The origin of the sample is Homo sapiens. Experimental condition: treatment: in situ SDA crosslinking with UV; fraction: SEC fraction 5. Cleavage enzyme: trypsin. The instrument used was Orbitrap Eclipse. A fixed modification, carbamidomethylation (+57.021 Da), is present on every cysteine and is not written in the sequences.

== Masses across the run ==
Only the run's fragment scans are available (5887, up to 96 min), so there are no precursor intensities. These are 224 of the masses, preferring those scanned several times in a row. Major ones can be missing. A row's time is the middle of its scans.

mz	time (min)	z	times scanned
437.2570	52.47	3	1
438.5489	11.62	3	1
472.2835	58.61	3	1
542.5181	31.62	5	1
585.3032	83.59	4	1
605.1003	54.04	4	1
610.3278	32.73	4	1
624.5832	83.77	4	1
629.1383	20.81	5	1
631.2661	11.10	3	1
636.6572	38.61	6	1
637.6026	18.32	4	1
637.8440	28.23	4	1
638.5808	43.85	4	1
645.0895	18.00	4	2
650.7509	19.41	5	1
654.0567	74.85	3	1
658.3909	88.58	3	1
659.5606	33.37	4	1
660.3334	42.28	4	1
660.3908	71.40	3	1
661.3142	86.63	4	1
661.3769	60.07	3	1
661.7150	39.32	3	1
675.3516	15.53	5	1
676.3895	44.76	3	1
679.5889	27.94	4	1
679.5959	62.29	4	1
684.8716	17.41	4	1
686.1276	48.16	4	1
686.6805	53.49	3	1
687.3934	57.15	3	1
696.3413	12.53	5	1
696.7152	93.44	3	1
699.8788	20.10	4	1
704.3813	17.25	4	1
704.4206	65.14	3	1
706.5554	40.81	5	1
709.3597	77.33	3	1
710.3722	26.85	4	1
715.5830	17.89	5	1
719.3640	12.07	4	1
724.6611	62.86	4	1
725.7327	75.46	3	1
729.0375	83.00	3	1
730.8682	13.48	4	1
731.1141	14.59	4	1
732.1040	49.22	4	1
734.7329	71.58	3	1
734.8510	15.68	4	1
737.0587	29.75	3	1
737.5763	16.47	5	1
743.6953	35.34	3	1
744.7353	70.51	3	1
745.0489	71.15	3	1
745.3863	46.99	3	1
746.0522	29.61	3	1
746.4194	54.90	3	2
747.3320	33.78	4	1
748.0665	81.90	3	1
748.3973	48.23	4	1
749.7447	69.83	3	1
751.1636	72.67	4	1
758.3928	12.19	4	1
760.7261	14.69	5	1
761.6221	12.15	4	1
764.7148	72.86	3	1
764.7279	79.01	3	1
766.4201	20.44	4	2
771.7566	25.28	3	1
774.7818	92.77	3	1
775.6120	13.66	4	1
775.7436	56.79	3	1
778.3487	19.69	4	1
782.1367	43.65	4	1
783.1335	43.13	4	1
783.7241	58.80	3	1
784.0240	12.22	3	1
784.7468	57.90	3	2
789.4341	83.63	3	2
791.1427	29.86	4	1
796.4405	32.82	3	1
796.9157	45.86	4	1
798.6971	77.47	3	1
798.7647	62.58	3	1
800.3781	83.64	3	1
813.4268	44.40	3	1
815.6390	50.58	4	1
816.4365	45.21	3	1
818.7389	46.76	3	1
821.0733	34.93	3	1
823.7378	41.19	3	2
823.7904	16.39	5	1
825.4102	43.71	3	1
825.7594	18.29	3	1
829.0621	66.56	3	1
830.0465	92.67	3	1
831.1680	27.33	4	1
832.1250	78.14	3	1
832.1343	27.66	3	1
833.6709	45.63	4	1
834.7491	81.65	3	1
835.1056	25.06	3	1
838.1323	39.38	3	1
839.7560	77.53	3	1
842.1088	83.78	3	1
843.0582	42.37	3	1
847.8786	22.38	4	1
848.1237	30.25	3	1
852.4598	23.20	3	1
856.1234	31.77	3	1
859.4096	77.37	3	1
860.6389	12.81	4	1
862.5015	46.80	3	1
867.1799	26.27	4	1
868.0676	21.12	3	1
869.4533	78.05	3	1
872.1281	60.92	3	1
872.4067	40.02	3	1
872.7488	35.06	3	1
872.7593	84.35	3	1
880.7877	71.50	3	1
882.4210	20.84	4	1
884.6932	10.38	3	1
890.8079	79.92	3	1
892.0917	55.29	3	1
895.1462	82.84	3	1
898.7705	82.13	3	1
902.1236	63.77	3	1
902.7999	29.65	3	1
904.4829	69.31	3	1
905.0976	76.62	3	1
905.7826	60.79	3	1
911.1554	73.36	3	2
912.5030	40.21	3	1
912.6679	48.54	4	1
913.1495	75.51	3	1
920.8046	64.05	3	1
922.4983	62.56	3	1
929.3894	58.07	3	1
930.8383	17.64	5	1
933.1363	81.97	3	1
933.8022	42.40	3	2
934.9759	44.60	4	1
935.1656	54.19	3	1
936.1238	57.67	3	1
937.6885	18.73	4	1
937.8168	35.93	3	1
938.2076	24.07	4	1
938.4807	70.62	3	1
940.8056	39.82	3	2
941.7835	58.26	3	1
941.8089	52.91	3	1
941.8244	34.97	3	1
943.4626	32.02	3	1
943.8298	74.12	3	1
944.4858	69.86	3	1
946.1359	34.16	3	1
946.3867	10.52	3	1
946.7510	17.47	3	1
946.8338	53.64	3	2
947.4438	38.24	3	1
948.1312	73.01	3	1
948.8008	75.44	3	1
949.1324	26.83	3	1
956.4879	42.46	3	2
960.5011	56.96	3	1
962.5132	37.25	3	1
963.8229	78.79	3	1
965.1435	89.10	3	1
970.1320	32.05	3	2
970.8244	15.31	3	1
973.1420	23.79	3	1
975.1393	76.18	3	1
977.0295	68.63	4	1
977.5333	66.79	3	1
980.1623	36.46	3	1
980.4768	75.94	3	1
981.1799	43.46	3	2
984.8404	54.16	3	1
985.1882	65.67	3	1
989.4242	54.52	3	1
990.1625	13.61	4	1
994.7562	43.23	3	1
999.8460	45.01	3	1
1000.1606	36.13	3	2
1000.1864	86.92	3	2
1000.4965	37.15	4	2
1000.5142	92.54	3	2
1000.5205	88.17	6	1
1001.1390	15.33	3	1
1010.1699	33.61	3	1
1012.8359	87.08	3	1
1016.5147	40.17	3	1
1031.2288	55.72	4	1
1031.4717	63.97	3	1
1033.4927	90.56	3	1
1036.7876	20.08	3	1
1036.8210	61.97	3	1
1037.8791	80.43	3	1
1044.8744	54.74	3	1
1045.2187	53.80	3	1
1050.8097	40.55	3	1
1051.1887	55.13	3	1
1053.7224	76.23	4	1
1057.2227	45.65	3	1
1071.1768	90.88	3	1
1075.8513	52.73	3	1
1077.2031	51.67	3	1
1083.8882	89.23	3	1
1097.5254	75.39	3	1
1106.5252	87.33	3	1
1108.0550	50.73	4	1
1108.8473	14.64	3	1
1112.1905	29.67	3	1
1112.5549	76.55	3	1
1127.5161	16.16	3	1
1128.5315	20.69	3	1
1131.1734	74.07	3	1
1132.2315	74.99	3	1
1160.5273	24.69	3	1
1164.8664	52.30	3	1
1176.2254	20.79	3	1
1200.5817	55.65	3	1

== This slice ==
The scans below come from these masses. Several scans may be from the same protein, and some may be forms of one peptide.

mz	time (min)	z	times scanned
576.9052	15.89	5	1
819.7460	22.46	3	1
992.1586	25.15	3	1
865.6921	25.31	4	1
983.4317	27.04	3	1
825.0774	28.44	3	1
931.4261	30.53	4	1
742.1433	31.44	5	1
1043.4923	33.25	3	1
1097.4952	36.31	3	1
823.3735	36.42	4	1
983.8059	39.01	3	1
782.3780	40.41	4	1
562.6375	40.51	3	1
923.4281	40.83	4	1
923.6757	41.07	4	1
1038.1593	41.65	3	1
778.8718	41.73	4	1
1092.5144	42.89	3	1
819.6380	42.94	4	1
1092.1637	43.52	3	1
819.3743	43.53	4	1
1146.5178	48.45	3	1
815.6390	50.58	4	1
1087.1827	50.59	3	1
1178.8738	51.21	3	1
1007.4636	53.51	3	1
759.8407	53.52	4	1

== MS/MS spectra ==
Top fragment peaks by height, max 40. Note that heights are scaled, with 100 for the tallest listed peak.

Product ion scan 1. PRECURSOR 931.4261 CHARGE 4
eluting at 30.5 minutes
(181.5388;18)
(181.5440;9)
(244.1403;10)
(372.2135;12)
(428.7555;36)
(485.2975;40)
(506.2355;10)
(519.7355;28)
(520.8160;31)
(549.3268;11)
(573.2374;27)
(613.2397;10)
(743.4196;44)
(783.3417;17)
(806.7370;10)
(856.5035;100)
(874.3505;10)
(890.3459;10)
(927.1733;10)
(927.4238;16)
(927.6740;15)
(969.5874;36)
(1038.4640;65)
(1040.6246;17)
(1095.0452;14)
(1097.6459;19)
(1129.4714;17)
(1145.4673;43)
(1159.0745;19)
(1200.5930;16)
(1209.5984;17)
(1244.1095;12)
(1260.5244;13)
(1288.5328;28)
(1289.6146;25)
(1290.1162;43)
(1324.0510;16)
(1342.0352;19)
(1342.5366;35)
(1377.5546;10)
Ion assignments: nothing assigned
Peptide call: no confident match

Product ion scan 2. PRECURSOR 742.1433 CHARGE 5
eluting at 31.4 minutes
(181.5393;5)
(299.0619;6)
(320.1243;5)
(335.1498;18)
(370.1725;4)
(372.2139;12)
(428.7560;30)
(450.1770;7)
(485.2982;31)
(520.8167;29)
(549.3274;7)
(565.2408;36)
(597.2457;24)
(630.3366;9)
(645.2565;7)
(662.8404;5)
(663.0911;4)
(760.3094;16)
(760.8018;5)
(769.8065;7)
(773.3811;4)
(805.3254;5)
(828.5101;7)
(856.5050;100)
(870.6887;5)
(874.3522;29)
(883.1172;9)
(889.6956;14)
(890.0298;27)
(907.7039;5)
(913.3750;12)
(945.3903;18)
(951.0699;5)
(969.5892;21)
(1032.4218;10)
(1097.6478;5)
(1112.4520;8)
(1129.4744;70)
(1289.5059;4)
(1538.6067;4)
Ion assignments: y2 (335.1498); internal-PSAN (370.1725); b7^2 (372.2139); b8^2 (428.7560); y3 (450.1770); b9^2 (485.2982); b10^2 (520.8167); b11^2 (549.3274); y9^2 (565.2408); y4 (597.2457); b6 (630.3366); y10^2 (645.2565); y5 (760.3094); a8 (828.5101); b8 (856.5050); y21^3 (870.6887); y6 (874.3522); y22^3 (889.6956); y22^3 13C (890.0298); y23^3 (913.3750); y7 (945.3903); y24^3 (951.0699); b9 (969.5892); y8 (1032.4218); b11 (1097.6478); y9-NH3 (1112.4520); y9 (1129.4744); y10 (1289.5059)
Peptide call: RPYGVGLLIAGYDDM(+15.99)GPHIFQTCPSANYFDCR - 0.90
Source protein: Proteasome subunit alpha type-1 (PSMA1, P25786)

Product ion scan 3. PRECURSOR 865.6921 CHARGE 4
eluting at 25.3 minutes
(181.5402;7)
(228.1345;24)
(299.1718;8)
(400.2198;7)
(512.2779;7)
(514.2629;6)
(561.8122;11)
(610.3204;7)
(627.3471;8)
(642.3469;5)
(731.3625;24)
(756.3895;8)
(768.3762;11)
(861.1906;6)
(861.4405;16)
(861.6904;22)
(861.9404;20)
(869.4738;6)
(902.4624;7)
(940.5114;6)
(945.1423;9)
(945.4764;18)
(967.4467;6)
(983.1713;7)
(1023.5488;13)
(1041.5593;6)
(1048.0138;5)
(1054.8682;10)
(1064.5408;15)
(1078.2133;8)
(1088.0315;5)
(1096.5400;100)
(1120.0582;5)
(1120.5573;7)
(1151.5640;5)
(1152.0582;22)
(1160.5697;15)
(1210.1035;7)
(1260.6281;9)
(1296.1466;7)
Ion assignments: b2 (228.1345); b3 (299.1718); b4 (400.2198); b5 (514.2629); b6-NH3 (610.3204); b6 (627.3471); y18^3 (731.3625); b7 (756.3895); parent-H2O^4 (861.1906); parent-NH3^4 (861.4405); parent-NH3^4 13C (861.6904); parent-NH3^4 13C2 (861.9404); b8 (869.4738); b9 (940.5114); y24^3 (945.1423); y24^3 13C (945.4764); b10-H2O (1023.5488); b10 (1041.5593); y17^2 (1048.0138); y18-CH4SO^2 (1064.5408); y28^3 (1078.2133); y18-NH3^2 (1088.0315); y18^2 (1096.5400); y19-H2O^2 (1151.5640); y19-NH3^2 (1152.0582); y19^2 (1160.5697); y20^2 (1210.1035); y21^2 (1260.6281); y22^2 (1296.1466)
Peptide call: LNATNIELATVQPGQNFHM(+15.99)FTKEELEEVIK - 0.90
Source protein: Proteasome subunit alpha type-5 (PSMA5, P28066)

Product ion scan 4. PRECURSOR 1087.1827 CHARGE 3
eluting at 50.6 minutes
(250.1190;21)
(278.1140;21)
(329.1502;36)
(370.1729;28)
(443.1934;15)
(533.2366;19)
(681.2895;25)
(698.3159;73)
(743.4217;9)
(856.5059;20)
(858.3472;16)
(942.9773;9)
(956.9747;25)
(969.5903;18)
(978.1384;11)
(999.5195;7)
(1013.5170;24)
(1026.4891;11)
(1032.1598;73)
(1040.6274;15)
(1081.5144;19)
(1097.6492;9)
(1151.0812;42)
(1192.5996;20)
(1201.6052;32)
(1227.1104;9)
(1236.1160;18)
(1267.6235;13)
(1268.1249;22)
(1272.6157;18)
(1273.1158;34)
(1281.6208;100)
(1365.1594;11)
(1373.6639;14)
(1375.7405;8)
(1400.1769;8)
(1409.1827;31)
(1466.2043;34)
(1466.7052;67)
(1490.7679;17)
Compared with scan 2, the neutral mass is about 447.15 Da lighter. Recurring here: scan 2's b8, b9 and b11.
Ion assignments: internal-NY-CO (250.1190); internal-NY (278.1140); y2 (329.1502); internal-PSAN (370.1729); y3 (443.1934); internal-PSANY (533.2366); y6-NH3 (681.2895); y6 (698.3159); b7 (743.4217); b8 (856.5059); y7 (858.3472); b18^2 (956.9747); b9 (969.5903); b19^2 (1013.5170); b10 (1040.6274); parent-NH3^3 (1081.5144); b11 (1097.6492); b21^2 (1151.0812); b22-H2O^2 (1192.5996); b22^2 (1201.6052); b23-H2O^2 (1272.6157); b23-NH3^2 (1273.1158); b23^2 (1281.6208); b25-NH3^2 (1365.1594); b25^2 (1373.6639); b13 (1375.7405); b26-H2O^2 (1400.1769); b26^2 (1409.1827); b27^2 (1466.2043); b27^2 13C (1466.7052); b14 (1490.7679)
Peptide call: RPYGVGLLIAGYDDMGPHIFQTCPSANYF - 0.99
Source protein: Proteasome subunit alpha type-1 (PSMA1, P25786)

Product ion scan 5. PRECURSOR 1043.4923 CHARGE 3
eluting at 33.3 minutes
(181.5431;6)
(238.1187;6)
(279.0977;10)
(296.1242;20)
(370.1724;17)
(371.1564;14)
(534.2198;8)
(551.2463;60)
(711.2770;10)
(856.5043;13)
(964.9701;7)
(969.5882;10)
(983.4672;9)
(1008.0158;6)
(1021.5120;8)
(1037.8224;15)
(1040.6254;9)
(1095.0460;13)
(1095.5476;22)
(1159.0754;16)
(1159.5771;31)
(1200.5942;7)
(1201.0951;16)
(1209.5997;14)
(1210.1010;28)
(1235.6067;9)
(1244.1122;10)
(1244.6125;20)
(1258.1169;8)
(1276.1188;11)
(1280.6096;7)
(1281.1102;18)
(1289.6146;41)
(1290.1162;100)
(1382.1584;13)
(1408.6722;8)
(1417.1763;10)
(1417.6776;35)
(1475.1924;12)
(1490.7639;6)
Compared with scan 2, this peptide measures about 578.23 Da lighter. The peaks in common include that scan's b8 and b9. Moved by the same mass: that scan's y6 to 296.1242 (y2 here), y9 to 551.2463 (y5 here), y10 to 711.2770 (y6 here).
Ion assignments: y2-NH3 (279.0977); y2 (296.1242); internal-PSAN (370.1724); y5-NH3 (534.2198); y5 (551.2463); y6 (711.2770); b8 (856.5043); b18^2 (964.9701); b9 (969.5882); b19^2 (1021.5120); parent-NH3^3 (1037.8224); b10 (1040.6254); b20^2 (1095.0460); b20^2 13C (1095.5476); b21^2 (1159.0754); b21^2 13C (1159.5771); b22-H2O^2 (1200.5942); b22-NH3^2 (1201.0951); b22^2 (1209.5997); b22^2 13C (1210.1010); b23-H2O^2 (1280.6096); b23-NH3^2 (1281.1102); b23^2 (1289.6146); b23^2 13C (1290.1162); b26-NH3^2 (1408.6722); b26^2 (1417.1763); b14 (1490.7639)
Peptide call: RPYGVGLLIAGYDDM(+15.99)GPHIFQTCPSANY - 0.90
Source protein: Proteasome subunit alpha type-1 (PSMA1, P25786)

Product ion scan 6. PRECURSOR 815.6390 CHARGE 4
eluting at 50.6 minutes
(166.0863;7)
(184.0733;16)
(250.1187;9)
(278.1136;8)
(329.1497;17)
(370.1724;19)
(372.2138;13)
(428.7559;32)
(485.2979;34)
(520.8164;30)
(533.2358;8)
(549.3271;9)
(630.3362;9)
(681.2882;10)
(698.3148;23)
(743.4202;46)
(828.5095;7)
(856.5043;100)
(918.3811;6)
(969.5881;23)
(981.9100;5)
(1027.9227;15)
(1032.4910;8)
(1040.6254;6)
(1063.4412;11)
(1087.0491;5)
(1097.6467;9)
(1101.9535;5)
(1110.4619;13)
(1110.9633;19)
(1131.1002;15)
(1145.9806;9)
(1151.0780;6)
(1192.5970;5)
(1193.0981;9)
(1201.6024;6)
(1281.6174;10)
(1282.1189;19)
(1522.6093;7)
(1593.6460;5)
Same neutral mass as scan 4, in a different charge state and at about the same time. The peaks in common include that scan's b9, b10, b11, b21^2, b22^2, b23^2, y2 and y6.
Ion assignments: y1 (166.0863); internal-NY-CO (250.1187); internal-NY (278.1136); y2 (329.1497); internal-PSAN (370.1724); b7^2 (372.2138); b8^2 (428.7559); b9^2 (485.2979); b10^2 (520.8164); internal-PSANY (533.2358); b11^2 (549.3271); b6 (630.3362); y6-NH3 (681.2882); y6 (698.3148); b7 (743.4202); a8 (828.5095); b8 (856.5043); b9 (969.5881); b10 (1040.6254); b20^2 (1087.0491); b11 (1097.6467); y19-NH3^2 (1101.9535); y19^2 (1110.4619); y19^2 13C (1110.9633); y20^2 (1145.9806); b21^2 (1151.0780); b22-H2O^2 (1192.5970); b22-NH3^2 (1193.0981); b22^2 (1201.6024); b23^2 (1281.6174); b23^2 13C (1282.1189)
Peptide call: RPYGVGLLIAGYDDMGPHIFQTCPSANYF - 0.90
Source protein: Proteasome subunit alpha type-1 (PSMA1, P25786)

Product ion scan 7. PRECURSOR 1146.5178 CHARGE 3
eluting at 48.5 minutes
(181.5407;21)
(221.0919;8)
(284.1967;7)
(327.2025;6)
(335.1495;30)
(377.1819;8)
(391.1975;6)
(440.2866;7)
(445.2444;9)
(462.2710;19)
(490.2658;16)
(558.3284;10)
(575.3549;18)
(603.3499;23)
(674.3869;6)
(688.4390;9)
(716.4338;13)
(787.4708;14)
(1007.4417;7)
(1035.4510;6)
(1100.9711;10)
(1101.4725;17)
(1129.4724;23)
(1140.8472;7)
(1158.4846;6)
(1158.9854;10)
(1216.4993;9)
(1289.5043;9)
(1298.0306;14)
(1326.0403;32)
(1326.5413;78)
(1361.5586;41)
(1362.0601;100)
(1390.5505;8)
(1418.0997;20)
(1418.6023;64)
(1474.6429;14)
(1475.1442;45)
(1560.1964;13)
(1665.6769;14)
Relative to scan 2, the neutral mass is about 269.15 Da lighter. The peaks in common include scan 2's y2, y9 and y10.
Ion assignments: b2 (221.0919); internal-GLL (284.1967); internal-GVGL (327.2025); y2 (335.1495); b4 (377.1819); a5 (462.2710); b5 (490.2658); a6 (575.3549); b6 (603.3499); a7 (688.4390); b7 (716.4338); b8 (787.4708); y17^2 (1035.4510); y18^2 (1100.9711); y18^2 13C (1101.4725); y9 (1129.4724); parent-NH3^3 (1140.8472); y19^2 (1158.4846); y19^2 13C (1158.9854); y10 (1289.5043); y22^2 (1326.0403); y22^2 13C (1326.5413); y23^2 (1361.5586); y23^2 13C (1362.0601); y11 (1390.5505); y24^2 (1418.0997); y24^2 13C (1418.6023); y25^2 (1474.6429); y25^2 13C (1475.1442); y13 (1665.6769)
Peptide call: YGVGLLIAGYDDMGPHIFQTCPSANYFDCR - 0.90
Source protein: Proteasome subunit alpha type-1 (PSMA1, P25786)

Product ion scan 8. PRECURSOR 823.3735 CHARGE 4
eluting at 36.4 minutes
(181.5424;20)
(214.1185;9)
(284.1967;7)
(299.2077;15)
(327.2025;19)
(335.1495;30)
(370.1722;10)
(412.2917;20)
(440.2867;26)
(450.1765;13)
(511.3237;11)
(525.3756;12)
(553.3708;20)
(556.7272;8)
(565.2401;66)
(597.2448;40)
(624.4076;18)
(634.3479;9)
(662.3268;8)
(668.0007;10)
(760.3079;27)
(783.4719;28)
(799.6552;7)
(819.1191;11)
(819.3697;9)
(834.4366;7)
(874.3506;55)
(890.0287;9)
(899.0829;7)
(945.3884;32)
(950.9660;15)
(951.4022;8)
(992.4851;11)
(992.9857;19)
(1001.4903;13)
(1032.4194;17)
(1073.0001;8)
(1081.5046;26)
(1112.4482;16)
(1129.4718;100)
Relative to scan 2, the neutral mass is about 416.22 Da lighter. Shared peaks include scan 2's y3, y4, y5, y6, y7, y8, y9 and y9^2. Moved by the same mass: scan 2's b6 to 214.1185 (b3 here), b8 to 440.2867 (b5 here), b9 to 553.3708 (b6 here).
Ion assignments: b3 (214.1185); internal-GLL (284.1967); a4 (299.2077); b4 (327.2025); y2 (335.1495); internal-PSAN (370.1722); a5 (412.2917); b5 (440.2867); y3 (450.1765); a6 (525.3756); b6 (553.3708); y9-NH3^2 (556.7272); y9^2 (565.2401); y4 (597.2448); b7 (624.4076); y5 (760.3079); parent-NH3^4 (819.1191); parent-NH3^4 13C (819.3697); y6 (874.3506); y7 (945.3884); b18^2 (950.9660); b19-H2O^2 (992.4851); b19-NH3^2 (992.9857); b19^2 (1001.4903); y8 (1032.4194); b20-NH3^2 (1073.0001); b20^2 (1081.5046); y9-NH3 (1112.4482); y9 (1129.4718)
Peptide call: GVGLLIAGYDDM(+15.99)GPHIFQTCPSANYFDCR - 0.95
Source protein: Proteasome subunit alpha type-1 (PSMA1, P25786)

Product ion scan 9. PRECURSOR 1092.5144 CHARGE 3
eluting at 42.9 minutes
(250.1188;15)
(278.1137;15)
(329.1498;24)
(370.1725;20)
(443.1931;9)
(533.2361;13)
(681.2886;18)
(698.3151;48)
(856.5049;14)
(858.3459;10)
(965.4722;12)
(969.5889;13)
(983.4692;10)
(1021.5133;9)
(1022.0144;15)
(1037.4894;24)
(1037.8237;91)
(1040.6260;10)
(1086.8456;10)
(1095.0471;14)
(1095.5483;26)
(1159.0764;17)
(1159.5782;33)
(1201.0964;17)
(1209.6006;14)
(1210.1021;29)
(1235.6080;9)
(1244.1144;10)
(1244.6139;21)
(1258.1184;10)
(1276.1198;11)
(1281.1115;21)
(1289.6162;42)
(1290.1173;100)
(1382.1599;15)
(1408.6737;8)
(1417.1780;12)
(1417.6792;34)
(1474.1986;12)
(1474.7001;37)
Against scan 6, the neutral mass is about 15.99 Da heavier. Shared peaks include scan 6's b8, b9, b10, y2 and y6. Moved by the same mass, divided by the ion's charge: scan 6's b20^2 to 1095.0471, b21^2 to 1159.0764, b22^2 to 1209.6006, b23^2 to 1289.6162.
Ion assignments: y2 (329.1498); internal-PSAN (370.1725); y3 (443.1931); internal-PSANY (533.2361); y6-NH3 (681.2886); y6 (698.3151); b8 (856.5049); y7 (858.3459); b9 (969.5889); b19^2 (1021.5133); b19^2 13C (1022.0144); b10 (1040.6260); parent-NH3^3 (1086.8456); b20^2 (1095.0471); b20^2 13C (1095.5483); b21^2 (1159.0764); b21^2 13C (1159.5782); b22-NH3^2 (1201.0964); b22^2 (1209.6006); b22^2 13C (1210.1021); b23-NH3^2 (1281.1115); b23^2 (1289.6162); b23^2 13C (1290.1173); b26-NH3^2 (1408.6737); b26^2 (1417.1780); b26^2 13C (1417.6792); b27^2 (1474.1986); b27^2 13C (1474.7001)
Peptide call: RPYGVGLLIAGYDDM(+15.99)GPHIFQTCPSANYF - 0.90
Source protein: Proteasome subunit alpha type-1 (PSMA1, P25786)

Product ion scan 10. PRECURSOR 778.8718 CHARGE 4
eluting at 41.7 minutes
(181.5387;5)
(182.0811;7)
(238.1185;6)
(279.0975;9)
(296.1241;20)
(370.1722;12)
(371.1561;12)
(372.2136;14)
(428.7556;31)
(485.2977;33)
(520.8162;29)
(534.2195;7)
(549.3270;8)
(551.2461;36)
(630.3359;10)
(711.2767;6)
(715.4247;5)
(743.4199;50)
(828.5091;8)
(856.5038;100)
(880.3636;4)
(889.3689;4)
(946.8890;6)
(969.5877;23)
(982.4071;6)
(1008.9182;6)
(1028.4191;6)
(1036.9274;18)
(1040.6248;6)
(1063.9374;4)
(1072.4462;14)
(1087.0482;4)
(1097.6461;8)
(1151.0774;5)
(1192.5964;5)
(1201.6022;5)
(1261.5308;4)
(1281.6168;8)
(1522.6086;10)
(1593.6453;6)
Relative to scan 5, the neutral mass is about 16.00 Da lighter. Recurring here: that scan's b8, b9, b10, y2, y5 and y6. Shifted by that mass, divided by the ion's charge: scan 5's b20^2 to 1087.0482, b21^2 to 1151.0774, b22^2 to 1201.6022, b23^2 to 1281.6168.
Ion assignments: y1 (182.0811); y2-NH3 (279.0975); y2 (296.1241); internal-PSAN (370.1722); b7^2 (372.2136); b8^2 (428.7556); b9^2 (485.2977); b10^2 (520.8162); y5-NH3 (534.2195); b11^2 (549.3270); y5 (551.2461); b6 (630.3359); y6 (711.2767); a7 (715.4247); b7 (743.4199); a8 (828.5091); b8 (856.5038); b9 (969.5877); y18-NH3^2 (1028.4191); y18^2 (1036.9274); b10 (1040.6248); y19-NH3^2 (1063.9374); y19^2 (1072.4462); b20^2 (1087.0482); b11 (1097.6461); b21^2 (1151.0774); b22-H2O^2 (1192.5964); b22^2 (1201.6022); b23^2 (1281.6168)
Peptide call: RPYGVGLLIAGYDDMGPHIFQTCPSANY - 0.90
Source protein: Proteasome subunit alpha type-1 (PSMA1, P25786)

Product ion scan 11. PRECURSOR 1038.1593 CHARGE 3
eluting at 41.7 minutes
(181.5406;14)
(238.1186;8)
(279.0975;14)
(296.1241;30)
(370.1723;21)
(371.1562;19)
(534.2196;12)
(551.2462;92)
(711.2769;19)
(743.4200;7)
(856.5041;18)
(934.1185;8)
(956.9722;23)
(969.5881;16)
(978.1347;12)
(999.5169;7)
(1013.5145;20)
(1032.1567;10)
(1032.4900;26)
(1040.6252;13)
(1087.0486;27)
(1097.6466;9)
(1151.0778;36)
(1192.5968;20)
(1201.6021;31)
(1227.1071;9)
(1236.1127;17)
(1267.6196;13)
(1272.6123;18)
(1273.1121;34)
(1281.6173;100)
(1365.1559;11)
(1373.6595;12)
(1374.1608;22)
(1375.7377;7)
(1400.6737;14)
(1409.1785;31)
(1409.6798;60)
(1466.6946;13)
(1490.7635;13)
Same neutral mass as scan 10, at another charge and at about the same time. Shared peaks include that scan's b11, b20^2, b21^2, b22^2, b23^2, y2, y5 and y6.
Ion assignments: y2-NH3 (279.0975); y2 (296.1241); internal-PSAN (370.1723); y5-NH3 (534.2196); y5 (551.2462); y6 (711.2769); b7 (743.4200); b8 (856.5041); b18^2 (956.9722); b9 (969.5881); b19^2 (1013.5145); parent-H2O^3 (1032.1567); parent-NH3^3 (1032.4900); b10 (1040.6252); b20^2 (1087.0486); b11 (1097.6466); b21^2 (1151.0778); b22-H2O^2 (1192.5968); b22^2 (1201.6021); b23-H2O^2 (1272.6123); b23-NH3^2 (1273.1121); b23^2 (1281.6173); b25-NH3^2 (1365.1559); b25^2 (1373.6595); b25^2 13C (1374.1608); b13 (1375.7377); b26-NH3^2 (1400.6737); b26^2 (1409.1785); b26^2 13C (1409.6798); b14 (1490.7635)
Peptide call: RPYGVGLLIAGYDDMGPHIFQTCPSANY - 0.99
Source protein: Proteasome subunit alpha type-1 (PSMA1, P25786)

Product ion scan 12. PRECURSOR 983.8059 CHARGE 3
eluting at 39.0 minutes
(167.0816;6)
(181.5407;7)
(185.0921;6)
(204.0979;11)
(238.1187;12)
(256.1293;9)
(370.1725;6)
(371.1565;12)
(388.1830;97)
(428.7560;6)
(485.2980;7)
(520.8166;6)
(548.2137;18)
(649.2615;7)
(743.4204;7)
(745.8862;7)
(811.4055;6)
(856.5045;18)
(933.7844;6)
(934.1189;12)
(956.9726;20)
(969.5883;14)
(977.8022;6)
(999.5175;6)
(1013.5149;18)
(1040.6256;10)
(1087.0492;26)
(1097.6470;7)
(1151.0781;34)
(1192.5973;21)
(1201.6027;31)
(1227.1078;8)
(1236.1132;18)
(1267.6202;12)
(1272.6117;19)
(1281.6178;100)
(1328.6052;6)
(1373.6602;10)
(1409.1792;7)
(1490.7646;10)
Compared with scan 11, this peptide measures about 163.06 Da lighter. Shared peaks include scan 11's b18^2, b19^2, b20^2, b21^2, b22^2, b23^2, b25^2 and b26^2. Shifted by that mass: that scan's y5 to 388.1830 (y4 here), y6 to 548.2137 (y5 here).
Ion assignments: internal-PS-H2O (167.0816); internal-PS (185.0921); y2 (204.0979); internal-PSA-H2O (238.1187); internal-PSA (256.1293); y4-H2O (370.1725); y4-NH3 (371.1565); y4 (388.1830); b8^2 (428.7560); b9^2 (485.2980); b10^2 (520.8166); y5 (548.2137); y6 (649.2615); b7 (743.4204); b14^2 (745.8862); b15^2 (811.4055); b8 (856.5045); b18^2 (956.9726); b9 (969.5883); parent-H2O^3 (977.8022); b19^2 (1013.5149); b10 (1040.6256); b20^2 (1087.0492); b11 (1097.6470); b21^2 (1151.0781); b22-H2O^2 (1192.5973); b22^2 (1201.6027); b23-H2O^2 (1272.6117); b23^2 (1281.6178); y12 (1328.6052); b25^2 (1373.6602); b26^2 (1409.1792); b14 (1490.7646)
Peptide call: RPYGVGLLIAGYDDMGPHIFQTCPSAN - 0.99
Source protein: Proteasome subunit alpha type-1 (PSMA1, P25786)

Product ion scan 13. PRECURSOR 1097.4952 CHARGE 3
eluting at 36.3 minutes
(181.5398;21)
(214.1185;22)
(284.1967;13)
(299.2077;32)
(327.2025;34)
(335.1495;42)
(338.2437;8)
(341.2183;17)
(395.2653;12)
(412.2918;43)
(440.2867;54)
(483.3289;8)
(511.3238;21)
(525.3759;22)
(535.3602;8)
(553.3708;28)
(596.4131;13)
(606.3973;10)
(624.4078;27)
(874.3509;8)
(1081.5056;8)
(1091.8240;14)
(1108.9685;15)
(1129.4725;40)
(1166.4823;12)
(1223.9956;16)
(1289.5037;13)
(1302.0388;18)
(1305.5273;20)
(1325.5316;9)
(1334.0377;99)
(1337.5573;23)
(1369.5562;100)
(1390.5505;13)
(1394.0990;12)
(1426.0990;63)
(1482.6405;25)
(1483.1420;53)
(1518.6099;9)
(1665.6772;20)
The same neutral mass as scan 8, in a different charge state and at about the same time. The peaks in common include scan 8's b4, b5, b6, b7, b20^2, y2, y6 and y9.
Ion assignments: b3 (214.1185); internal-GLL (284.1967); a4 (299.2077); b4 (327.2025); y2 (335.1495); a5 (412.2918); b5 (440.2867); a6 (525.3759); b6-H2O (535.3602); b6 (553.3708); a7 (596.4131); b7-H2O (606.3973); b7 (624.4078); y6 (874.3509); b20^2 (1081.5056); parent-NH3^3 (1091.8240); y18^2 (1108.9685); y9 (1129.4725); y19^2 (1166.4823); y20^2 (1223.9956); y10 (1289.5037); y22-CH4SO^2 (1302.0388); y21^2 (1305.5273); y22-NH3^2 (1325.5316); y22^2 (1334.0377); y23-CH4SO^2 (1337.5573); y23^2 (1369.5562); y11 (1390.5505); y24-CH4SO^2 (1394.0990); y24^2 (1426.0990); y25^2 (1482.6405); y25^2 13C (1483.1420); y12 (1518.6099); y13 (1665.6772)
Peptide call: GVGLLIAGYDDM(+15.99)GPHIFQTCPSANYFDCR - 0.98
Source protein: Proteasome subunit alpha type-1 (PSMA1, P25786)

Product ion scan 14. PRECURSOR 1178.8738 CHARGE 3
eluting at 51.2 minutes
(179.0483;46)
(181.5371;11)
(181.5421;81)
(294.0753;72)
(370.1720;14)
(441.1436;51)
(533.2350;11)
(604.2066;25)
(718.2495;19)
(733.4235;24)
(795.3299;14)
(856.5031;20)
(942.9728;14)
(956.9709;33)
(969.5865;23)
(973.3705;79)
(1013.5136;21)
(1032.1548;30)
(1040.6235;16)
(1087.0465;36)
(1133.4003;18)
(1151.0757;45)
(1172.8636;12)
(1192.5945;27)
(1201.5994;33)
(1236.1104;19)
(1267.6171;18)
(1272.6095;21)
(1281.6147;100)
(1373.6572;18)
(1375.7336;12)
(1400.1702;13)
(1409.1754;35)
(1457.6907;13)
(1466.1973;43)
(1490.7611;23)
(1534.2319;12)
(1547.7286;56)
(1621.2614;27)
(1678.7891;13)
Against scan 6, this peptide measures about 275.07 Da heavier. Recurring here: that scan's b8, b9, b10, b20^2, b21^2, b22^2 and b23^2. Shifted by that mass: scan 6's y6 to 973.3705 (y8 here).
Ion assignments: y1 (179.0483); y2 (294.0753); internal-PSAN (370.1720); y3 (441.1436); internal-PSANY (533.2350); y4 (604.2066); y5 (718.2495); b8 (856.5031); b18^2 (956.9709); b9 (969.5865); y8 (973.3705); b19^2 (1013.5136); b10 (1040.6235); b20^2 (1087.0465); y9 (1133.4003); b21^2 (1151.0757); parent-H2O^3 (1172.8636); b22-H2O^2 (1192.5945); b22^2 (1201.5994); b23-H2O^2 (1272.6095); b23^2 (1281.6147); b25^2 (1373.6572); b13 (1375.7336); b26-H2O^2 (1400.1702); b26^2 (1409.1754); b27-NH3^2 (1457.6907); b27^2 (1466.1973); b14 (1490.7611); b28^2 (1547.7286); b29^2 (1621.2614); b30^2 (1678.7891)
Peptide call: RPYGVGLLIAGYDDMGPHIFQTCPSANYFDC - 0.99
Source protein: Proteasome subunit alpha type-1 (PSMA1, P25786)

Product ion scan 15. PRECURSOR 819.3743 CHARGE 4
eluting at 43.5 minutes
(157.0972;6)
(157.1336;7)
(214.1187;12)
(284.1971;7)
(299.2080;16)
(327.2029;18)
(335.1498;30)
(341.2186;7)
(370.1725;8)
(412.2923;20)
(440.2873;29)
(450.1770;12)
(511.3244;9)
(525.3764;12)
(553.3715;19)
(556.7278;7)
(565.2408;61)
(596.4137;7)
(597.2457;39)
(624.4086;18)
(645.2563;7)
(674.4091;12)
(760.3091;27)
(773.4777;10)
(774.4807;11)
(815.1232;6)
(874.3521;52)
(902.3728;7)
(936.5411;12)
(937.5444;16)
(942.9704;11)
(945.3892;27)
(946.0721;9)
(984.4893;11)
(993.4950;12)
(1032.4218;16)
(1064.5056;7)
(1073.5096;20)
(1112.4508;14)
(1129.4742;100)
Compared with scan 13, the neutral mass is about 16.00 Da lighter. The peaks in common include scan 13's b3, b4, b5, b6, b7, y2, y6 and y9. Shifted by that mass, divided by the ion's charge: scan 13's b20^2 to 1073.5096.
Ion assignments: b2 (157.0972); b3 (214.1187); internal-GLL (284.1971); a4 (299.2080); b4 (327.2029); y2 (335.1498); internal-PSAN (370.1725); a5 (412.2923); b5 (440.2873); y3 (450.1770); a6 (525.3764); b6 (553.3715); y9-NH3^2 (556.7278); y9^2 (565.2408); a7 (596.4137); y4 (597.2457); b7 (624.4086); y10^2 (645.2563); y5 (760.3091); parent-NH3^4 (815.1232); y6 (874.3521); b18^2 (942.9704); y7 (945.3892); b19-H2O^2 (984.4893); b19^2 (993.4950); y8 (1032.4218); b20-H2O^2 (1064.5056); b20^2 (1073.5096); y9-NH3 (1112.4508); y9 (1129.4742)
Peptide call: GVGLLIAGYDDMGPHIFQTCPSANYFDCR - 0.99
Source protein: Proteasome subunit alpha type-1 (PSMA1, P25786)

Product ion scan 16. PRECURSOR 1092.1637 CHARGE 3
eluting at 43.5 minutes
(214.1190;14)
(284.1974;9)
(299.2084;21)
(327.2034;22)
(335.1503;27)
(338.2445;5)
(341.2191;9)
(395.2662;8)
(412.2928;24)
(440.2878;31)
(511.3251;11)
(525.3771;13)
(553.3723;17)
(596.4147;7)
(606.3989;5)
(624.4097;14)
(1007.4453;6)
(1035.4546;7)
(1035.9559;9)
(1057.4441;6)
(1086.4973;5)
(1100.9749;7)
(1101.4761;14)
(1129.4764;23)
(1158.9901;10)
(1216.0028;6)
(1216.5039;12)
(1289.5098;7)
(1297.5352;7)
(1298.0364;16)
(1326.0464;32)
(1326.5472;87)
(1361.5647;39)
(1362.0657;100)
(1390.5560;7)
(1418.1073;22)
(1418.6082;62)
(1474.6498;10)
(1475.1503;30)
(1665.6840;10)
Same neutral mass as scan 15, in a different charge state and at about the same time. Shared peaks include that scan's b3, b4, b5, b6, b7, y2 and y9.
Ion assignments: b3 (214.1190); internal-GLL (284.1974); a4 (299.2084); b4 (327.2034); y2 (335.1503); a5 (412.2928); b5 (440.2878); a6 (525.3771); b6 (553.3723); a7 (596.4147); b7-H2O (606.3989); b7 (624.4097); y17^2 (1035.4546); y17^2 13C (1035.9559); parent-NH3^3 (1086.4973); y18^2 (1100.9749); y18^2 13C (1101.4761); y9 (1129.4764); y20^2 (1216.0028); y20^2 13C (1216.5039); y10 (1289.5098); y21^2 (1297.5352); y21^2 13C (1298.0364); y22^2 (1326.0464); y22^2 13C (1326.5472); y23^2 (1361.5647); y23^2 13C (1362.0657); y11 (1390.5560); y24^2 (1418.1073); y24^2 13C (1418.6082); y25^2 (1474.6498); y25^2 13C (1475.1503); y13 (1665.6840)
Peptide call: GVGLLIAGYDDMGPHIFQTCPSANYFDCR - 0.99
Source protein: Proteasome subunit alpha type-1 (PSMA1, P25786)

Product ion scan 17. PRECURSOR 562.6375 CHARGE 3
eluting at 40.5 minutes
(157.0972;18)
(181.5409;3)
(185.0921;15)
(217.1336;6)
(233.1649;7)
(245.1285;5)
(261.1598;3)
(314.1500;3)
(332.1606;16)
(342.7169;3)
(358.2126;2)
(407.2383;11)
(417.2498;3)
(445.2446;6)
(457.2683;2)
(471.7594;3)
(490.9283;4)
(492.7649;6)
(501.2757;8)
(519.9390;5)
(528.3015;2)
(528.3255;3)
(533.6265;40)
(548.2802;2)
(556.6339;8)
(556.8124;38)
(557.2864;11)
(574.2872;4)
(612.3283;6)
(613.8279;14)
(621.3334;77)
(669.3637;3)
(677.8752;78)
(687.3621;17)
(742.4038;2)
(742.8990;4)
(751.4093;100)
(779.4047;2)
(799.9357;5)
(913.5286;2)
Ion assignments: a2 (157.0972); b2 (185.0921); internal-PF-CO (217.1336); internal-FL-CO (233.1649); internal-PF (245.1285); internal-FL (261.1598); b3-H2O (314.1500); b3 (332.1606); y5^2 (342.7169); internal-PFL (358.2126); y6^2 (407.2383); a4 (417.2498); b4 (445.2446); y7^2 (471.7594); y12^3 (501.2757); y8^2 (528.3015); y4 (528.3255); y13^3 (533.6265); parent-H2O^3 (556.6339); y9^2 (556.8124); b5 (574.2872); y10-H2O^2 (612.3283); y10^2 (621.3334); y11-NH3^2 (669.3637); y11^2 (677.8752); y12-H2O^2 (742.4038); y12-NH3^2 (742.8990); y12^2 (751.4093); y13^2 (799.9357)
Peptide call: SPFLEGLEERPQRK - 0.99
Source protein: Proteasome subunit alpha type-1 (PSMA1, P25786)

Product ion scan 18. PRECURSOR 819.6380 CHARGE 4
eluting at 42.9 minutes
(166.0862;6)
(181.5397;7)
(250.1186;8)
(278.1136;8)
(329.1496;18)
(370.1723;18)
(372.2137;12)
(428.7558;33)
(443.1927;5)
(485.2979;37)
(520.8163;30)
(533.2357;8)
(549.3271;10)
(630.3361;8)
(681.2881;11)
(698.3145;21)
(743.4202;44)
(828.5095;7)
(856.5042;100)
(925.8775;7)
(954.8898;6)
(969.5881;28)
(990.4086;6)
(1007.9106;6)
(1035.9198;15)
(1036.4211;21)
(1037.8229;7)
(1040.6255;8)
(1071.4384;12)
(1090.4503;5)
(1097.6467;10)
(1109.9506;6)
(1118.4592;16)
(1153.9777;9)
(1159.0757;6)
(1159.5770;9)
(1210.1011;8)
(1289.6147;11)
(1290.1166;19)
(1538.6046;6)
Same neutral mass as scan 9, at another charge and at about the same time. The peaks in common include scan 9's b8, b9, b10, b21^2, b23^2, y2, y3 and y6.
Ion assignments: y1 (166.0862); internal-NY-CO (250.1186); internal-NY (278.1136); y2 (329.1496); internal-PSAN (370.1723); b7^2 (372.2137); b8^2 (428.7558); y3 (443.1927); b9^2 (485.2979); b10^2 (520.8163); internal-PSANY (533.2357); b11^2 (549.3271); b6 (630.3361); y6-NH3 (681.2881); y6 (698.3145); b7 (743.4202); a8 (828.5095); b8 (856.5042); b9 (969.5881); b10 (1040.6255); b11 (1097.6467); y19-NH3^2 (1109.9506); y19^2 (1118.4592); y20^2 (1153.9777); b21^2 (1159.0757); b21^2 13C (1159.5770); b23^2 (1289.6147); b23^2 13C (1290.1166)
Peptide call: RPYGVGLLIAGYDDM(+15.99)GPHIFQTCPSANYF - 0.90
Source protein: Proteasome subunit alpha type-1 (PSMA1, P25786)

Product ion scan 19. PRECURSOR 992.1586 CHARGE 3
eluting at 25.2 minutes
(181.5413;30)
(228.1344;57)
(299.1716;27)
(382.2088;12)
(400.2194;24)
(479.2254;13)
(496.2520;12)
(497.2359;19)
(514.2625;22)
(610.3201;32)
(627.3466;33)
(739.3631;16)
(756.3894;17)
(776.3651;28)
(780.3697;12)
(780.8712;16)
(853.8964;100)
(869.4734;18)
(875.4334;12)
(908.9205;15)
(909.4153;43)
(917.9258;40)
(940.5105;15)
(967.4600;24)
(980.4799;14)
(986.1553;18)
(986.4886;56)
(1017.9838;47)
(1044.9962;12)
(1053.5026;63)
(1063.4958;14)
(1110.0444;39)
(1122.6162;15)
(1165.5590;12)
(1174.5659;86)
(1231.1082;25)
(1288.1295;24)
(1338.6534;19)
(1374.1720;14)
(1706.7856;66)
Against scan 3, the neutral mass is about 485.29 Da lighter. The peaks in common include that scan's b2, b3, b4, b5, b6, b7, b8 and b9. Shifted by that mass, divided by the ion's charge: scan 3's y18^2 to 853.8964 (y14^2 here), y19^2 to 917.9258 (y15^2 here), y20^2 to 967.4600 (y16^2 here), y21^2 to 1017.9838 (y17^2 here), y22^2 to 1053.5026 (y18^2 here).
Ion assignments: b2 (228.1344); b3 (299.1716); b4-H2O (382.2088); b4 (400.2194); b5-H2O (496.2520); b5-NH3 (497.2359); b5 (514.2625); b6-NH3 (610.3201); b6 (627.3466); b7-NH3 (739.3631); b7 (756.3894); y14^2 (853.8964); b8 (869.4734); y15-H2O^2 (908.9205); y15-NH3^2 (909.4153); y15^2 (917.9258); b9 (940.5105); y16^2 (967.4600); parent-H2O^3 (986.1553); parent-NH3^3 (986.4886); y17^2 (1017.9838); y18-NH3^2 (1044.9962); y18^2 (1053.5026); y19^2 (1110.0444); b11-H2O (1122.6162); y20-H2O^2 (1165.5590); y20^2 (1174.5659); y21^2 (1231.1082); y22^2 (1288.1295); y23^2 (1338.6534); y24^2 (1374.1720); y14 (1706.7856)
Peptide call: LNATNIELATVQPGQNFHMFTKEELE - 0.90
Source protein: Proteasome subunit alpha type-5 (PSMA5, P28066)

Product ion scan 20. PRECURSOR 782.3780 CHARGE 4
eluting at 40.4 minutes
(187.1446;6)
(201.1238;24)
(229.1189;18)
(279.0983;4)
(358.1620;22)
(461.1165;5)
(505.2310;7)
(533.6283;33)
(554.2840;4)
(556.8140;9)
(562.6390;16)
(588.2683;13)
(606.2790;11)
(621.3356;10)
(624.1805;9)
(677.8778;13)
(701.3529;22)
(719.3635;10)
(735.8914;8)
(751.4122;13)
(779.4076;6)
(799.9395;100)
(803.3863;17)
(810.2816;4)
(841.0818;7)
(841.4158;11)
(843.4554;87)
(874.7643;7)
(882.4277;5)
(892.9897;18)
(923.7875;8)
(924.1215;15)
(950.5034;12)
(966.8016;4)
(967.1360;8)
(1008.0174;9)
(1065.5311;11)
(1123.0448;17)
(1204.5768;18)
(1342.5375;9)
Compared with scan 17, this peptide measures about 1440.59 Da heavier. Shared peaks include that scan's y9^2, y10^2, y11^2, y12^2, y13^2 and y13^3.
Ion assignments: a2 (201.1238); b2 (229.1189); internal-YD (279.0983); b3 (358.1620); internal-DDDD (461.1165); b4 (505.2310); y13^3 (533.6283); y9^2 (556.8140); y14^3 (562.6390); b5-H2O (588.2683); b5 (606.2790); y10^2 (621.3356); y11^2 (677.8778); b6-H2O (701.3529); b6 (719.3635); y12^2 (751.4122); y13^2 (799.9395); y20^3 (803.3863); y21^3 (841.0818); y21^3 13C (841.4158); y14^2 (843.4554); y22^3 (874.7643); b7 (882.4277); y15^2 (892.9897); y23^3 (923.7875); y23^3 13C (924.1215); y16^2 (950.5034); y24^3 (966.8016); y24^3 13C (967.1360); y17^2 (1008.0174); y18^2 (1065.5311); y19^2 (1123.0448); y20^2 (1204.5768); b11 (1342.5375)
Peptide call: DLEFTIYDDDDVSPFLEGLEERPQRK - 0.99
Source protein: Proteasome subunit alpha type-1 (PSMA1, P25786)

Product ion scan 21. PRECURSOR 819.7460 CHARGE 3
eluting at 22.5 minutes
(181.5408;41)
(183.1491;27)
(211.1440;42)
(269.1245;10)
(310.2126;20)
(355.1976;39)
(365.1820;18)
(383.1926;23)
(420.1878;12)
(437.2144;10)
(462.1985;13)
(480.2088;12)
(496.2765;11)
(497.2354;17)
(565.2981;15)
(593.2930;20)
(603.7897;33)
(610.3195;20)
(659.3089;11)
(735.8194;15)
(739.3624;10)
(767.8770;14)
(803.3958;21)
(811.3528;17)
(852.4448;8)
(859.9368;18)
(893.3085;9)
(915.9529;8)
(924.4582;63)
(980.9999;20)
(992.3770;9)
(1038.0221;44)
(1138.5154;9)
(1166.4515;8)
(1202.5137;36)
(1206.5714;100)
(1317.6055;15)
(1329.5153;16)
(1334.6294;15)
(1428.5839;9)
Ion assignments: a4 (355.1976); b4-H2O (365.1820); b4 (383.1926); b5-NH3 (480.2088); b5 (497.2354); b6-NH3 (593.2930); y10^2 (603.7897); b6 (610.3195); y11-NH3^2 (659.3089); b7 (739.3624); y13^2 (767.8770); y14^2 (803.3958); b8 (852.4448); y15^2 (859.9368); y16-NH3^2 (915.9529); y16^2 (924.4582); y17^2 (980.9999); y18^2 (1038.0221); y10 (1206.5714); y11-NH3 (1317.6055); y11 (1334.6294)
Peptide call: LN(-17.03)ATNIELATVQPGQNFHMFTK - 0.35 or none of these - 0.65
Source protein: Proteasome subunit alpha type-5 (PSMA5, P28066), if the peptide is right

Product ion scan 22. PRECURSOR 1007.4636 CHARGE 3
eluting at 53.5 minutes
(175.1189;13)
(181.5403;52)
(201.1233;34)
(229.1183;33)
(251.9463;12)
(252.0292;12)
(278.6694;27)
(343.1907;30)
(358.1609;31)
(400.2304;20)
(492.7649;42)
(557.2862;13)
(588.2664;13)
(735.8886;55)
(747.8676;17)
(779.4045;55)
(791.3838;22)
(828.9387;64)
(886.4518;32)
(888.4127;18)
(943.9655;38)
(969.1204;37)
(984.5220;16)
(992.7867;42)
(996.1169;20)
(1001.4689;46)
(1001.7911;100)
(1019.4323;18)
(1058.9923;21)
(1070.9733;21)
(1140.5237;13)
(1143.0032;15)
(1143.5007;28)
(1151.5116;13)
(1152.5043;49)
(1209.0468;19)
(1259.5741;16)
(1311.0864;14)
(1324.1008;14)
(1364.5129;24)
Relative to scan 20, the neutral mass is about 106.11 Da lighter. Shared peaks include scan 20's b2 and b3. Shifted by that mass, divided by the ion's charge: that scan's y20^2 to 1151.5116 (y19^2 here), y23^3 to 888.4127 (y22^3 here).
Ion assignments: y1 (175.1189); a2 (201.1233); b2 (229.1183); y4^2 (278.6694); y5^2 (343.1907); b3 (358.1609); y3 (400.2304); y8^2 (492.7649); y9^2 (557.2862); b5-H2O (588.2664); y12^2 (735.8886); y13^2 (779.4045); y14^2 (828.9387); y15^2 (886.4518); y22^3 (888.4127); y16^2 (943.9655); y24^3 (969.1204); y8 (984.5220); parent-NH3^3 (1001.7911); b8 (1019.4323); y19-NH3^2 (1143.0032); y19-NH3^2 13C (1143.5007); y19^2 (1151.5116); b22^2 (1311.0864); b11 (1364.5129)
Peptide call: DLEFTIYDDDDVSPFLEGLEERPQR and a sodium ion in place of a proton (+21.982 Da), position not fixed by the fragments - 0.90
Source protein: Proteasome subunit alpha type-1 (PSMA1, P25786)

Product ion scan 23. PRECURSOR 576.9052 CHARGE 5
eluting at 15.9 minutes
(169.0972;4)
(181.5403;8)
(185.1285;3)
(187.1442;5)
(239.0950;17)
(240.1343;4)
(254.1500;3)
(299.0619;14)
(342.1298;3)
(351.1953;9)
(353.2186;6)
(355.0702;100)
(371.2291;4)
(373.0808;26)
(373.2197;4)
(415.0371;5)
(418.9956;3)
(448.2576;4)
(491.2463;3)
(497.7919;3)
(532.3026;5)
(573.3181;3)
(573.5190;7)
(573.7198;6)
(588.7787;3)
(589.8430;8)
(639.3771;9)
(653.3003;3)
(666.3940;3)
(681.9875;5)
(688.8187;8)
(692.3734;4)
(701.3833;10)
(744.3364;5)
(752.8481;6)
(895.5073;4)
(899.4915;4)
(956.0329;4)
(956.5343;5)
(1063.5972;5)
Ion assignments: y11^2 (588.7787); b11^2 (589.8430); b12^2 (639.3771); y12^2 (653.3003); y19^3 (681.9875); y13^2 (688.8187); y14-NH3^2 (744.3364); y14^2 (752.8481)
Peptide call: KKPALVSIPEDVVQAEAGGM(+15.99)HTVCLSK - 0.90
Source protein: Regulator of chromosome condensation (RCC1, P18754)

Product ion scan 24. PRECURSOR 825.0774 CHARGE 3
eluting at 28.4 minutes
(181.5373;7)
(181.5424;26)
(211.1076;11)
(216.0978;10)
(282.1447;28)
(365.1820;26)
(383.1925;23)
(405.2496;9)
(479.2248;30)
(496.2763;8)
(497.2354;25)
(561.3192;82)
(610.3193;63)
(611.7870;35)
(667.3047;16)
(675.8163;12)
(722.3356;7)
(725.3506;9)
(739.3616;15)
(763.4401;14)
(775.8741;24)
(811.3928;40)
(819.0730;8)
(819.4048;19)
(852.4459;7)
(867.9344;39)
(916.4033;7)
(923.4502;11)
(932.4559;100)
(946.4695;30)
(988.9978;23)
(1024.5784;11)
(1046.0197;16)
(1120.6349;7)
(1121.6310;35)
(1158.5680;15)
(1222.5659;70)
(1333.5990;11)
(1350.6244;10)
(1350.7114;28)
Ion assignments: b2 (211.1076); internal-TN (216.0978); b3 (282.1447); b4-H2O (365.1820); b4 (383.1925); b5-H2O (479.2248); b5 (497.2354); b6 (610.3193); y10^2 (611.7870); y11-NH3^2 (667.3047); y11^2 (675.8163); b7-NH3 (722.3356); y12^2 (725.3506); b7 (739.3616); y13^2 (775.8741); y14^2 (811.3928); parent-H2O^3 (819.0730); parent-NH3^3 (819.4048); b8 (852.4459); y15^2 (867.9344); y16-H2O^2 (923.4502); y16^2 (932.4559); y17^2 (988.9978); y18^2 (1046.0197); y10-CH4SO (1158.5680); y10 (1222.5659); y11-NH3 (1333.5990); y11 (1350.6244)
Peptide call: LN(-17.03)ATNIELATVQPGQNFHM(+15.99)FTK - 0.65 or LN(-17.03)ATNIELATVQP(+15.99)GQNFHMFTK - 0.05 or none of these - 0.30
Source protein: Proteasome subunit alpha type-5 (PSMA5, P28066), if the peptide is right

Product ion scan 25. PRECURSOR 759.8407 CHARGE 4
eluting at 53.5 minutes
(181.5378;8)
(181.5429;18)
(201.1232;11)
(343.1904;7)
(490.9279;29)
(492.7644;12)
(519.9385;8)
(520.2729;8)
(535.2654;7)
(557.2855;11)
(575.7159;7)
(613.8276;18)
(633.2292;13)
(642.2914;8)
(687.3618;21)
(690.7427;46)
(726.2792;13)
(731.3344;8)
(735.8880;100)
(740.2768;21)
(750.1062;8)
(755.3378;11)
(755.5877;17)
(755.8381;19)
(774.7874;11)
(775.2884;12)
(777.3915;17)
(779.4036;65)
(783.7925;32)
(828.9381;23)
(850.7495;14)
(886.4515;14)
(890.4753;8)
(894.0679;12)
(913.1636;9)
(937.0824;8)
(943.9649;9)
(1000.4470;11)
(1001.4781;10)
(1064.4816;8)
Ion assignments: a2 (201.1232); y5^2 (343.1904); y12^3 (490.9279); y8^2 (492.7644); y13^3 (519.9385); y13^3 13C (520.2729); y9^2 (557.2855); y10^2 (613.8276); y11^2 (687.3618); y12^2 (735.8880); parent-H2O^4 (755.3378); parent-NH3^4 (755.5877); parent-NH3^4 13C (755.8381); y13^2 (779.4036); y14^2 (828.9381); y15^2 (886.4515); y16^2 (943.9649); y17^2 (1001.4781)
Peptide call: DLEFTIYDDDDVSPFLEGLEERPQR with a calcium ion in place of two protons (+37.947 Da); the site is not settled - 0.40 or none of these - 0.60
Source protein: Proteasome subunit alpha type-1 (PSMA1, P25786), if the peptide is right

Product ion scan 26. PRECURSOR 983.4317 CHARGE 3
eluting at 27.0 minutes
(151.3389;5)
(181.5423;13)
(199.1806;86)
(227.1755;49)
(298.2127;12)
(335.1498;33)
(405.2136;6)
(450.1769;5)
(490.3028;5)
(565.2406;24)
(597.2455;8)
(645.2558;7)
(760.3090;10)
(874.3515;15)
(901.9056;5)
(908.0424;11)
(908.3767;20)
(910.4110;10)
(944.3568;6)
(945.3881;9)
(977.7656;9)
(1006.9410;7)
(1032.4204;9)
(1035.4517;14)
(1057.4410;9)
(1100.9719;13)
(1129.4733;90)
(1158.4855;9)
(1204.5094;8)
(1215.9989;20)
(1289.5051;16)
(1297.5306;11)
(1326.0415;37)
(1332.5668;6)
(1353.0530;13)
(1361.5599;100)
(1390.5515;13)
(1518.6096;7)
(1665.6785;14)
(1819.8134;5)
Compared with scan 15, the neutral mass is about 326.19 Da lighter. The peaks in common include that scan's y4, y5, y6, y7, y8, y9, y9^2 and y10^2. Shifted by that mass, divided by the ion's charge: scan 15's b6 to 227.1755 (b2 here), b7 to 298.2127 (b3 here), b20^2 to 910.4110 (b16^2 here).
Ion assignments: a2 (199.1806); b2 (227.1755); b3 (298.2127); y2 (335.1498); internal-IAGY (405.2136); y3 (450.1769); y9^2 (565.2406); y4 (597.2455); y10^2 (645.2558); y5 (760.3090); y6 (874.3515); b16-NH3^2 (901.9056); y23^3 (908.0424); y23^3 13C (908.3767); b16^2 (910.4110); y7 (945.3881); parent-NH3^3 (977.7656); y16^2 (1006.9410); y8 (1032.4204); y17^2 (1035.4517); y18^2 (1100.9719); y9 (1129.4733); y19^2 (1158.4855); y20^2 (1215.9989); y10 (1289.5051); y21^2 (1297.5306); y22^2 (1326.0415); y23-NH3^2 (1353.0530); y23^2 (1361.5599); y11 (1390.5515); y12 (1518.6096); y13 (1665.6785); b16 (1819.8134)
Peptide call: LIAGYDDMGPHIFQTCPSANYFDCR - 0.99
Source protein: Proteasome subunit alpha type-1 (PSMA1, P25786)

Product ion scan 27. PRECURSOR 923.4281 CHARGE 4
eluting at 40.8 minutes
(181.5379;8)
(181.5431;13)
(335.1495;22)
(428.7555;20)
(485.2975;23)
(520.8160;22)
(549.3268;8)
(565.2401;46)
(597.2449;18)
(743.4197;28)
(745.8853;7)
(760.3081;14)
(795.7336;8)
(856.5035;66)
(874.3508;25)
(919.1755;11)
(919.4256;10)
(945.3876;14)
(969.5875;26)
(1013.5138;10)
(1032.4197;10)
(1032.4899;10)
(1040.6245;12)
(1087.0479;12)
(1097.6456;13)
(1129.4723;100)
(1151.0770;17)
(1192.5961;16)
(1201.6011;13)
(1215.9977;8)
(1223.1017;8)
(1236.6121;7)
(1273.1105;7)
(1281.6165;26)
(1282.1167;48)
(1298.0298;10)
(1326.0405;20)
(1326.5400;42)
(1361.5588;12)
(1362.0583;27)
Compared with scan 2, the neutral mass is about 16.00 Da lighter. Recurring here: scan 2's y2, y4, y5, y6, y7, y8, y9 and y9^2.
Ion assignments: y2 (335.1495); b8^2 (428.7555); b9^2 (485.2975); b10^2 (520.8160); b11^2 (549.3268); y9^2 (565.2401); y4 (597.2449); b7 (743.4197); b14^2 (745.8853); y5 (760.3081); b8 (856.5035); y6 (874.3508); parent-NH3^4 (919.1755); parent-NH3^4 13C (919.4256); y7 (945.3876); b9 (969.5875); b19^2 (1013.5138); y8 (1032.4197); b10 (1040.6245); b20^2 (1087.0479); b11 (1097.6456); y9 (1129.4723); b21^2 (1151.0770); b22-H2O^2 (1192.5961); b22^2 (1201.6011); y20^2 (1215.9977); b23-NH3^2 (1273.1105); b23^2 (1281.6165); b23^2 13C (1282.1167); y22^2 (1326.0405); y22^2 13C (1326.5400); y23^2 (1361.5588); y23^2 13C (1362.0583)
Peptide call: RPYGVGLLIAGYDDMGPHIFQTCPSANYFDCR - 0.99
Source protein: Proteasome subunit alpha type-1 (PSMA1, P25786)

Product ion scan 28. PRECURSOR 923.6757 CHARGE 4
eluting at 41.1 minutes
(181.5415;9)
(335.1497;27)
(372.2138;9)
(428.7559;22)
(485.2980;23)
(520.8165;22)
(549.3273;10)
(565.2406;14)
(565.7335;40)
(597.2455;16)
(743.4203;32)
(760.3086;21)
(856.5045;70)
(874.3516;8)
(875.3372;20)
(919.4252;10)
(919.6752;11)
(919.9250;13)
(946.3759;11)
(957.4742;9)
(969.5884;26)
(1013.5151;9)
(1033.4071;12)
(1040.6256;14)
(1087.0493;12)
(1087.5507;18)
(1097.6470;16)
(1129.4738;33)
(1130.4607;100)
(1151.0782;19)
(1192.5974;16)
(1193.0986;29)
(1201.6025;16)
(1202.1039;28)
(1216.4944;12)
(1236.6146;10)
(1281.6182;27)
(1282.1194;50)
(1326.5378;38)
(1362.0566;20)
Against scan 27, this peptide measures about 0.99 Da heavier. The peaks in common include scan 27's b19^2, b20^2, b21^2, b22^2, b23^2, y2, y4 and y5. Moved by the same mass, divided by the ion's charge: that scan's y6 to 875.3372, y7 to 946.3759, y8 to 1033.4071, y9 to 1130.4607, y9^2 to 565.7335.
Ion assignments: y2 (335.1497); b7^2 (372.2138); b8^2 (428.7559); b9^2 (485.2980); b10^2 (520.8165); b11^2 (549.3273); y9^2 (565.7335); y4 (597.2455); b7 (743.4203); y5 (760.3086); b8 (856.5045); y6 (875.3372); parent-NH3^4 (919.4252); parent-NH3^4 13C (919.6752); parent-NH3^4 13C2 (919.9250); y7 (946.3759); b9 (969.5884); b19^2 (1013.5151); y8 (1033.4071); b10 (1040.6256); b20^2 (1087.0493); b20^2 13C (1087.5507); b11 (1097.6470); y9 (1130.4607); b21^2 (1151.0782); b22-H2O^2 (1192.5974); b22-NH3^2 (1193.0986); b22^2 (1201.6025); b22^2 13C (1202.1039); y20^2 (1216.4944); b23^2 (1281.6182); b23^2 13C (1282.1194); y22^2 (1326.5378); y23^2 (1362.0566)
Peptide call: RPYGVGLLIAGYDDMGPHIFQTCPSAN(+0.98)YFDCR - 0.95
Source protein: Proteasome subunit alpha type-1 (PSMA1, P25786)

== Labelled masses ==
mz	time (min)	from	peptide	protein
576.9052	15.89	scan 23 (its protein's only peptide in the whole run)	KKPALVSIPEDVVQAEAGGM(+15.99)HTVCLSK	RCC1 (rests on one peptide)
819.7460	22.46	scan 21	LN(-17.03)ATNIELATVQPGQNFHMFTK (only a guess)	PSMA5, if the peptide is right
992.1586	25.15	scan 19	LNATNIELATVQPGQNFHMFTKEELE	PSMA5
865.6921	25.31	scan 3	LNATNIELATVQPGQNFHM(+15.99)FTKEELEEVIK	PSMA5
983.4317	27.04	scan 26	LIAGYDDMGPHIFQTCPSANYFDCR	PSMA1
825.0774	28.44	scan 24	LN(-17.03)ATNIELATVQPGQNFHM(+15.99)FTK (uncertain)	PSMA5, if the peptide is right
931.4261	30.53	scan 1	unlabelled	-
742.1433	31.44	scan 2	RPYGVGLLIAGYDDM(+15.99)GPHIFQTCPSANYFDCR	PSMA1
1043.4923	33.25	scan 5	RPYGVGLLIAGYDDM(+15.99)GPHIFQTCPSANY	PSMA1
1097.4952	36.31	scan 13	GVGLLIAGYDDM(+15.99)GPHIFQTCPSANYFDCR	PSMA1
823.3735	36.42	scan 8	GVGLLIAGYDDM(+15.99)GPHIFQTCPSANYFDCR	PSMA1
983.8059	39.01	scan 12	RPYGVGLLIAGYDDMGPHIFQTCPSAN	PSMA1
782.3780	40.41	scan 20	DLEFTIYDDDDVSPFLEGLEERPQRK	PSMA1
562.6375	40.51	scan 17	SPFLEGLEERPQRK	PSMA1
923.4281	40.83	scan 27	RPYGVGLLIAGYDDMGPHIFQTCPSANYFDCR	PSMA1
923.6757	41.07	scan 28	RPYGVGLLIAGYDDMGPHIFQTCPSAN(+0.98)YFDCR	PSMA1
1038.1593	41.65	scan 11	RPYGVGLLIAGYDDMGPHIFQTCPSANY	PSMA1
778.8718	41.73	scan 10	RPYGVGLLIAGYDDMGPHIFQTCPSANY	PSMA1
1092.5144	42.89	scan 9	RPYGVGLLIAGYDDM(+15.99)GPHIFQTCPSANYF	PSMA1
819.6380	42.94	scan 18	RPYGVGLLIAGYDDM(+15.99)GPHIFQTCPSANYF	PSMA1
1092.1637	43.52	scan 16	GVGLLIAGYDDMGPHIFQTCPSANYFDCR	PSMA1
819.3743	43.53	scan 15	GVGLLIAGYDDMGPHIFQTCPSANYFDCR	PSMA1
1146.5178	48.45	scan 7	YGVGLLIAGYDDMGPHIFQTCPSANYFDCR	PSMA1
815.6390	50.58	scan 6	RPYGVGLLIAGYDDMGPHIFQTCPSANYF	PSMA1
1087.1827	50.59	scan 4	RPYGVGLLIAGYDDMGPHIFQTCPSANYF	PSMA1
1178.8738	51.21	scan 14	RPYGVGLLIAGYDDMGPHIFQTCPSANYFDC	PSMA1
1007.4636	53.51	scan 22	DLEFTIYDDDDVSPFLEGLEERPQR plus a sodium ion in place of a proton (+21.982 Da), site not determined	PSMA1
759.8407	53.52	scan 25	DLEFTIYDDDDVSPFLEGLEERPQR + a calcium ion in place of two protons (+37.947 Da) (site open) (only a guess)	PSMA1, if the peptide is right

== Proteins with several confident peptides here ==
- Scans 2, 4, 5, 6, 7, 8, 9, 10, 11, 12, 13, 14, 15, 16, 17, 18, 20, 22, 26, 27 and 28: 11 peptides of Proteasome subunit alpha type-1 (PSMA1, P25786). These scans cover residues 126-157 and 218-243 of its 263 residues. Scan 25 may belong here too.
- Scans 3 and 19: 2 peptides of Proteasome subunit alpha type-5 (PSMA5, P28066). These scans cover residues 210-239 of its 241 residues. Scans 21 and 24 may belong here too.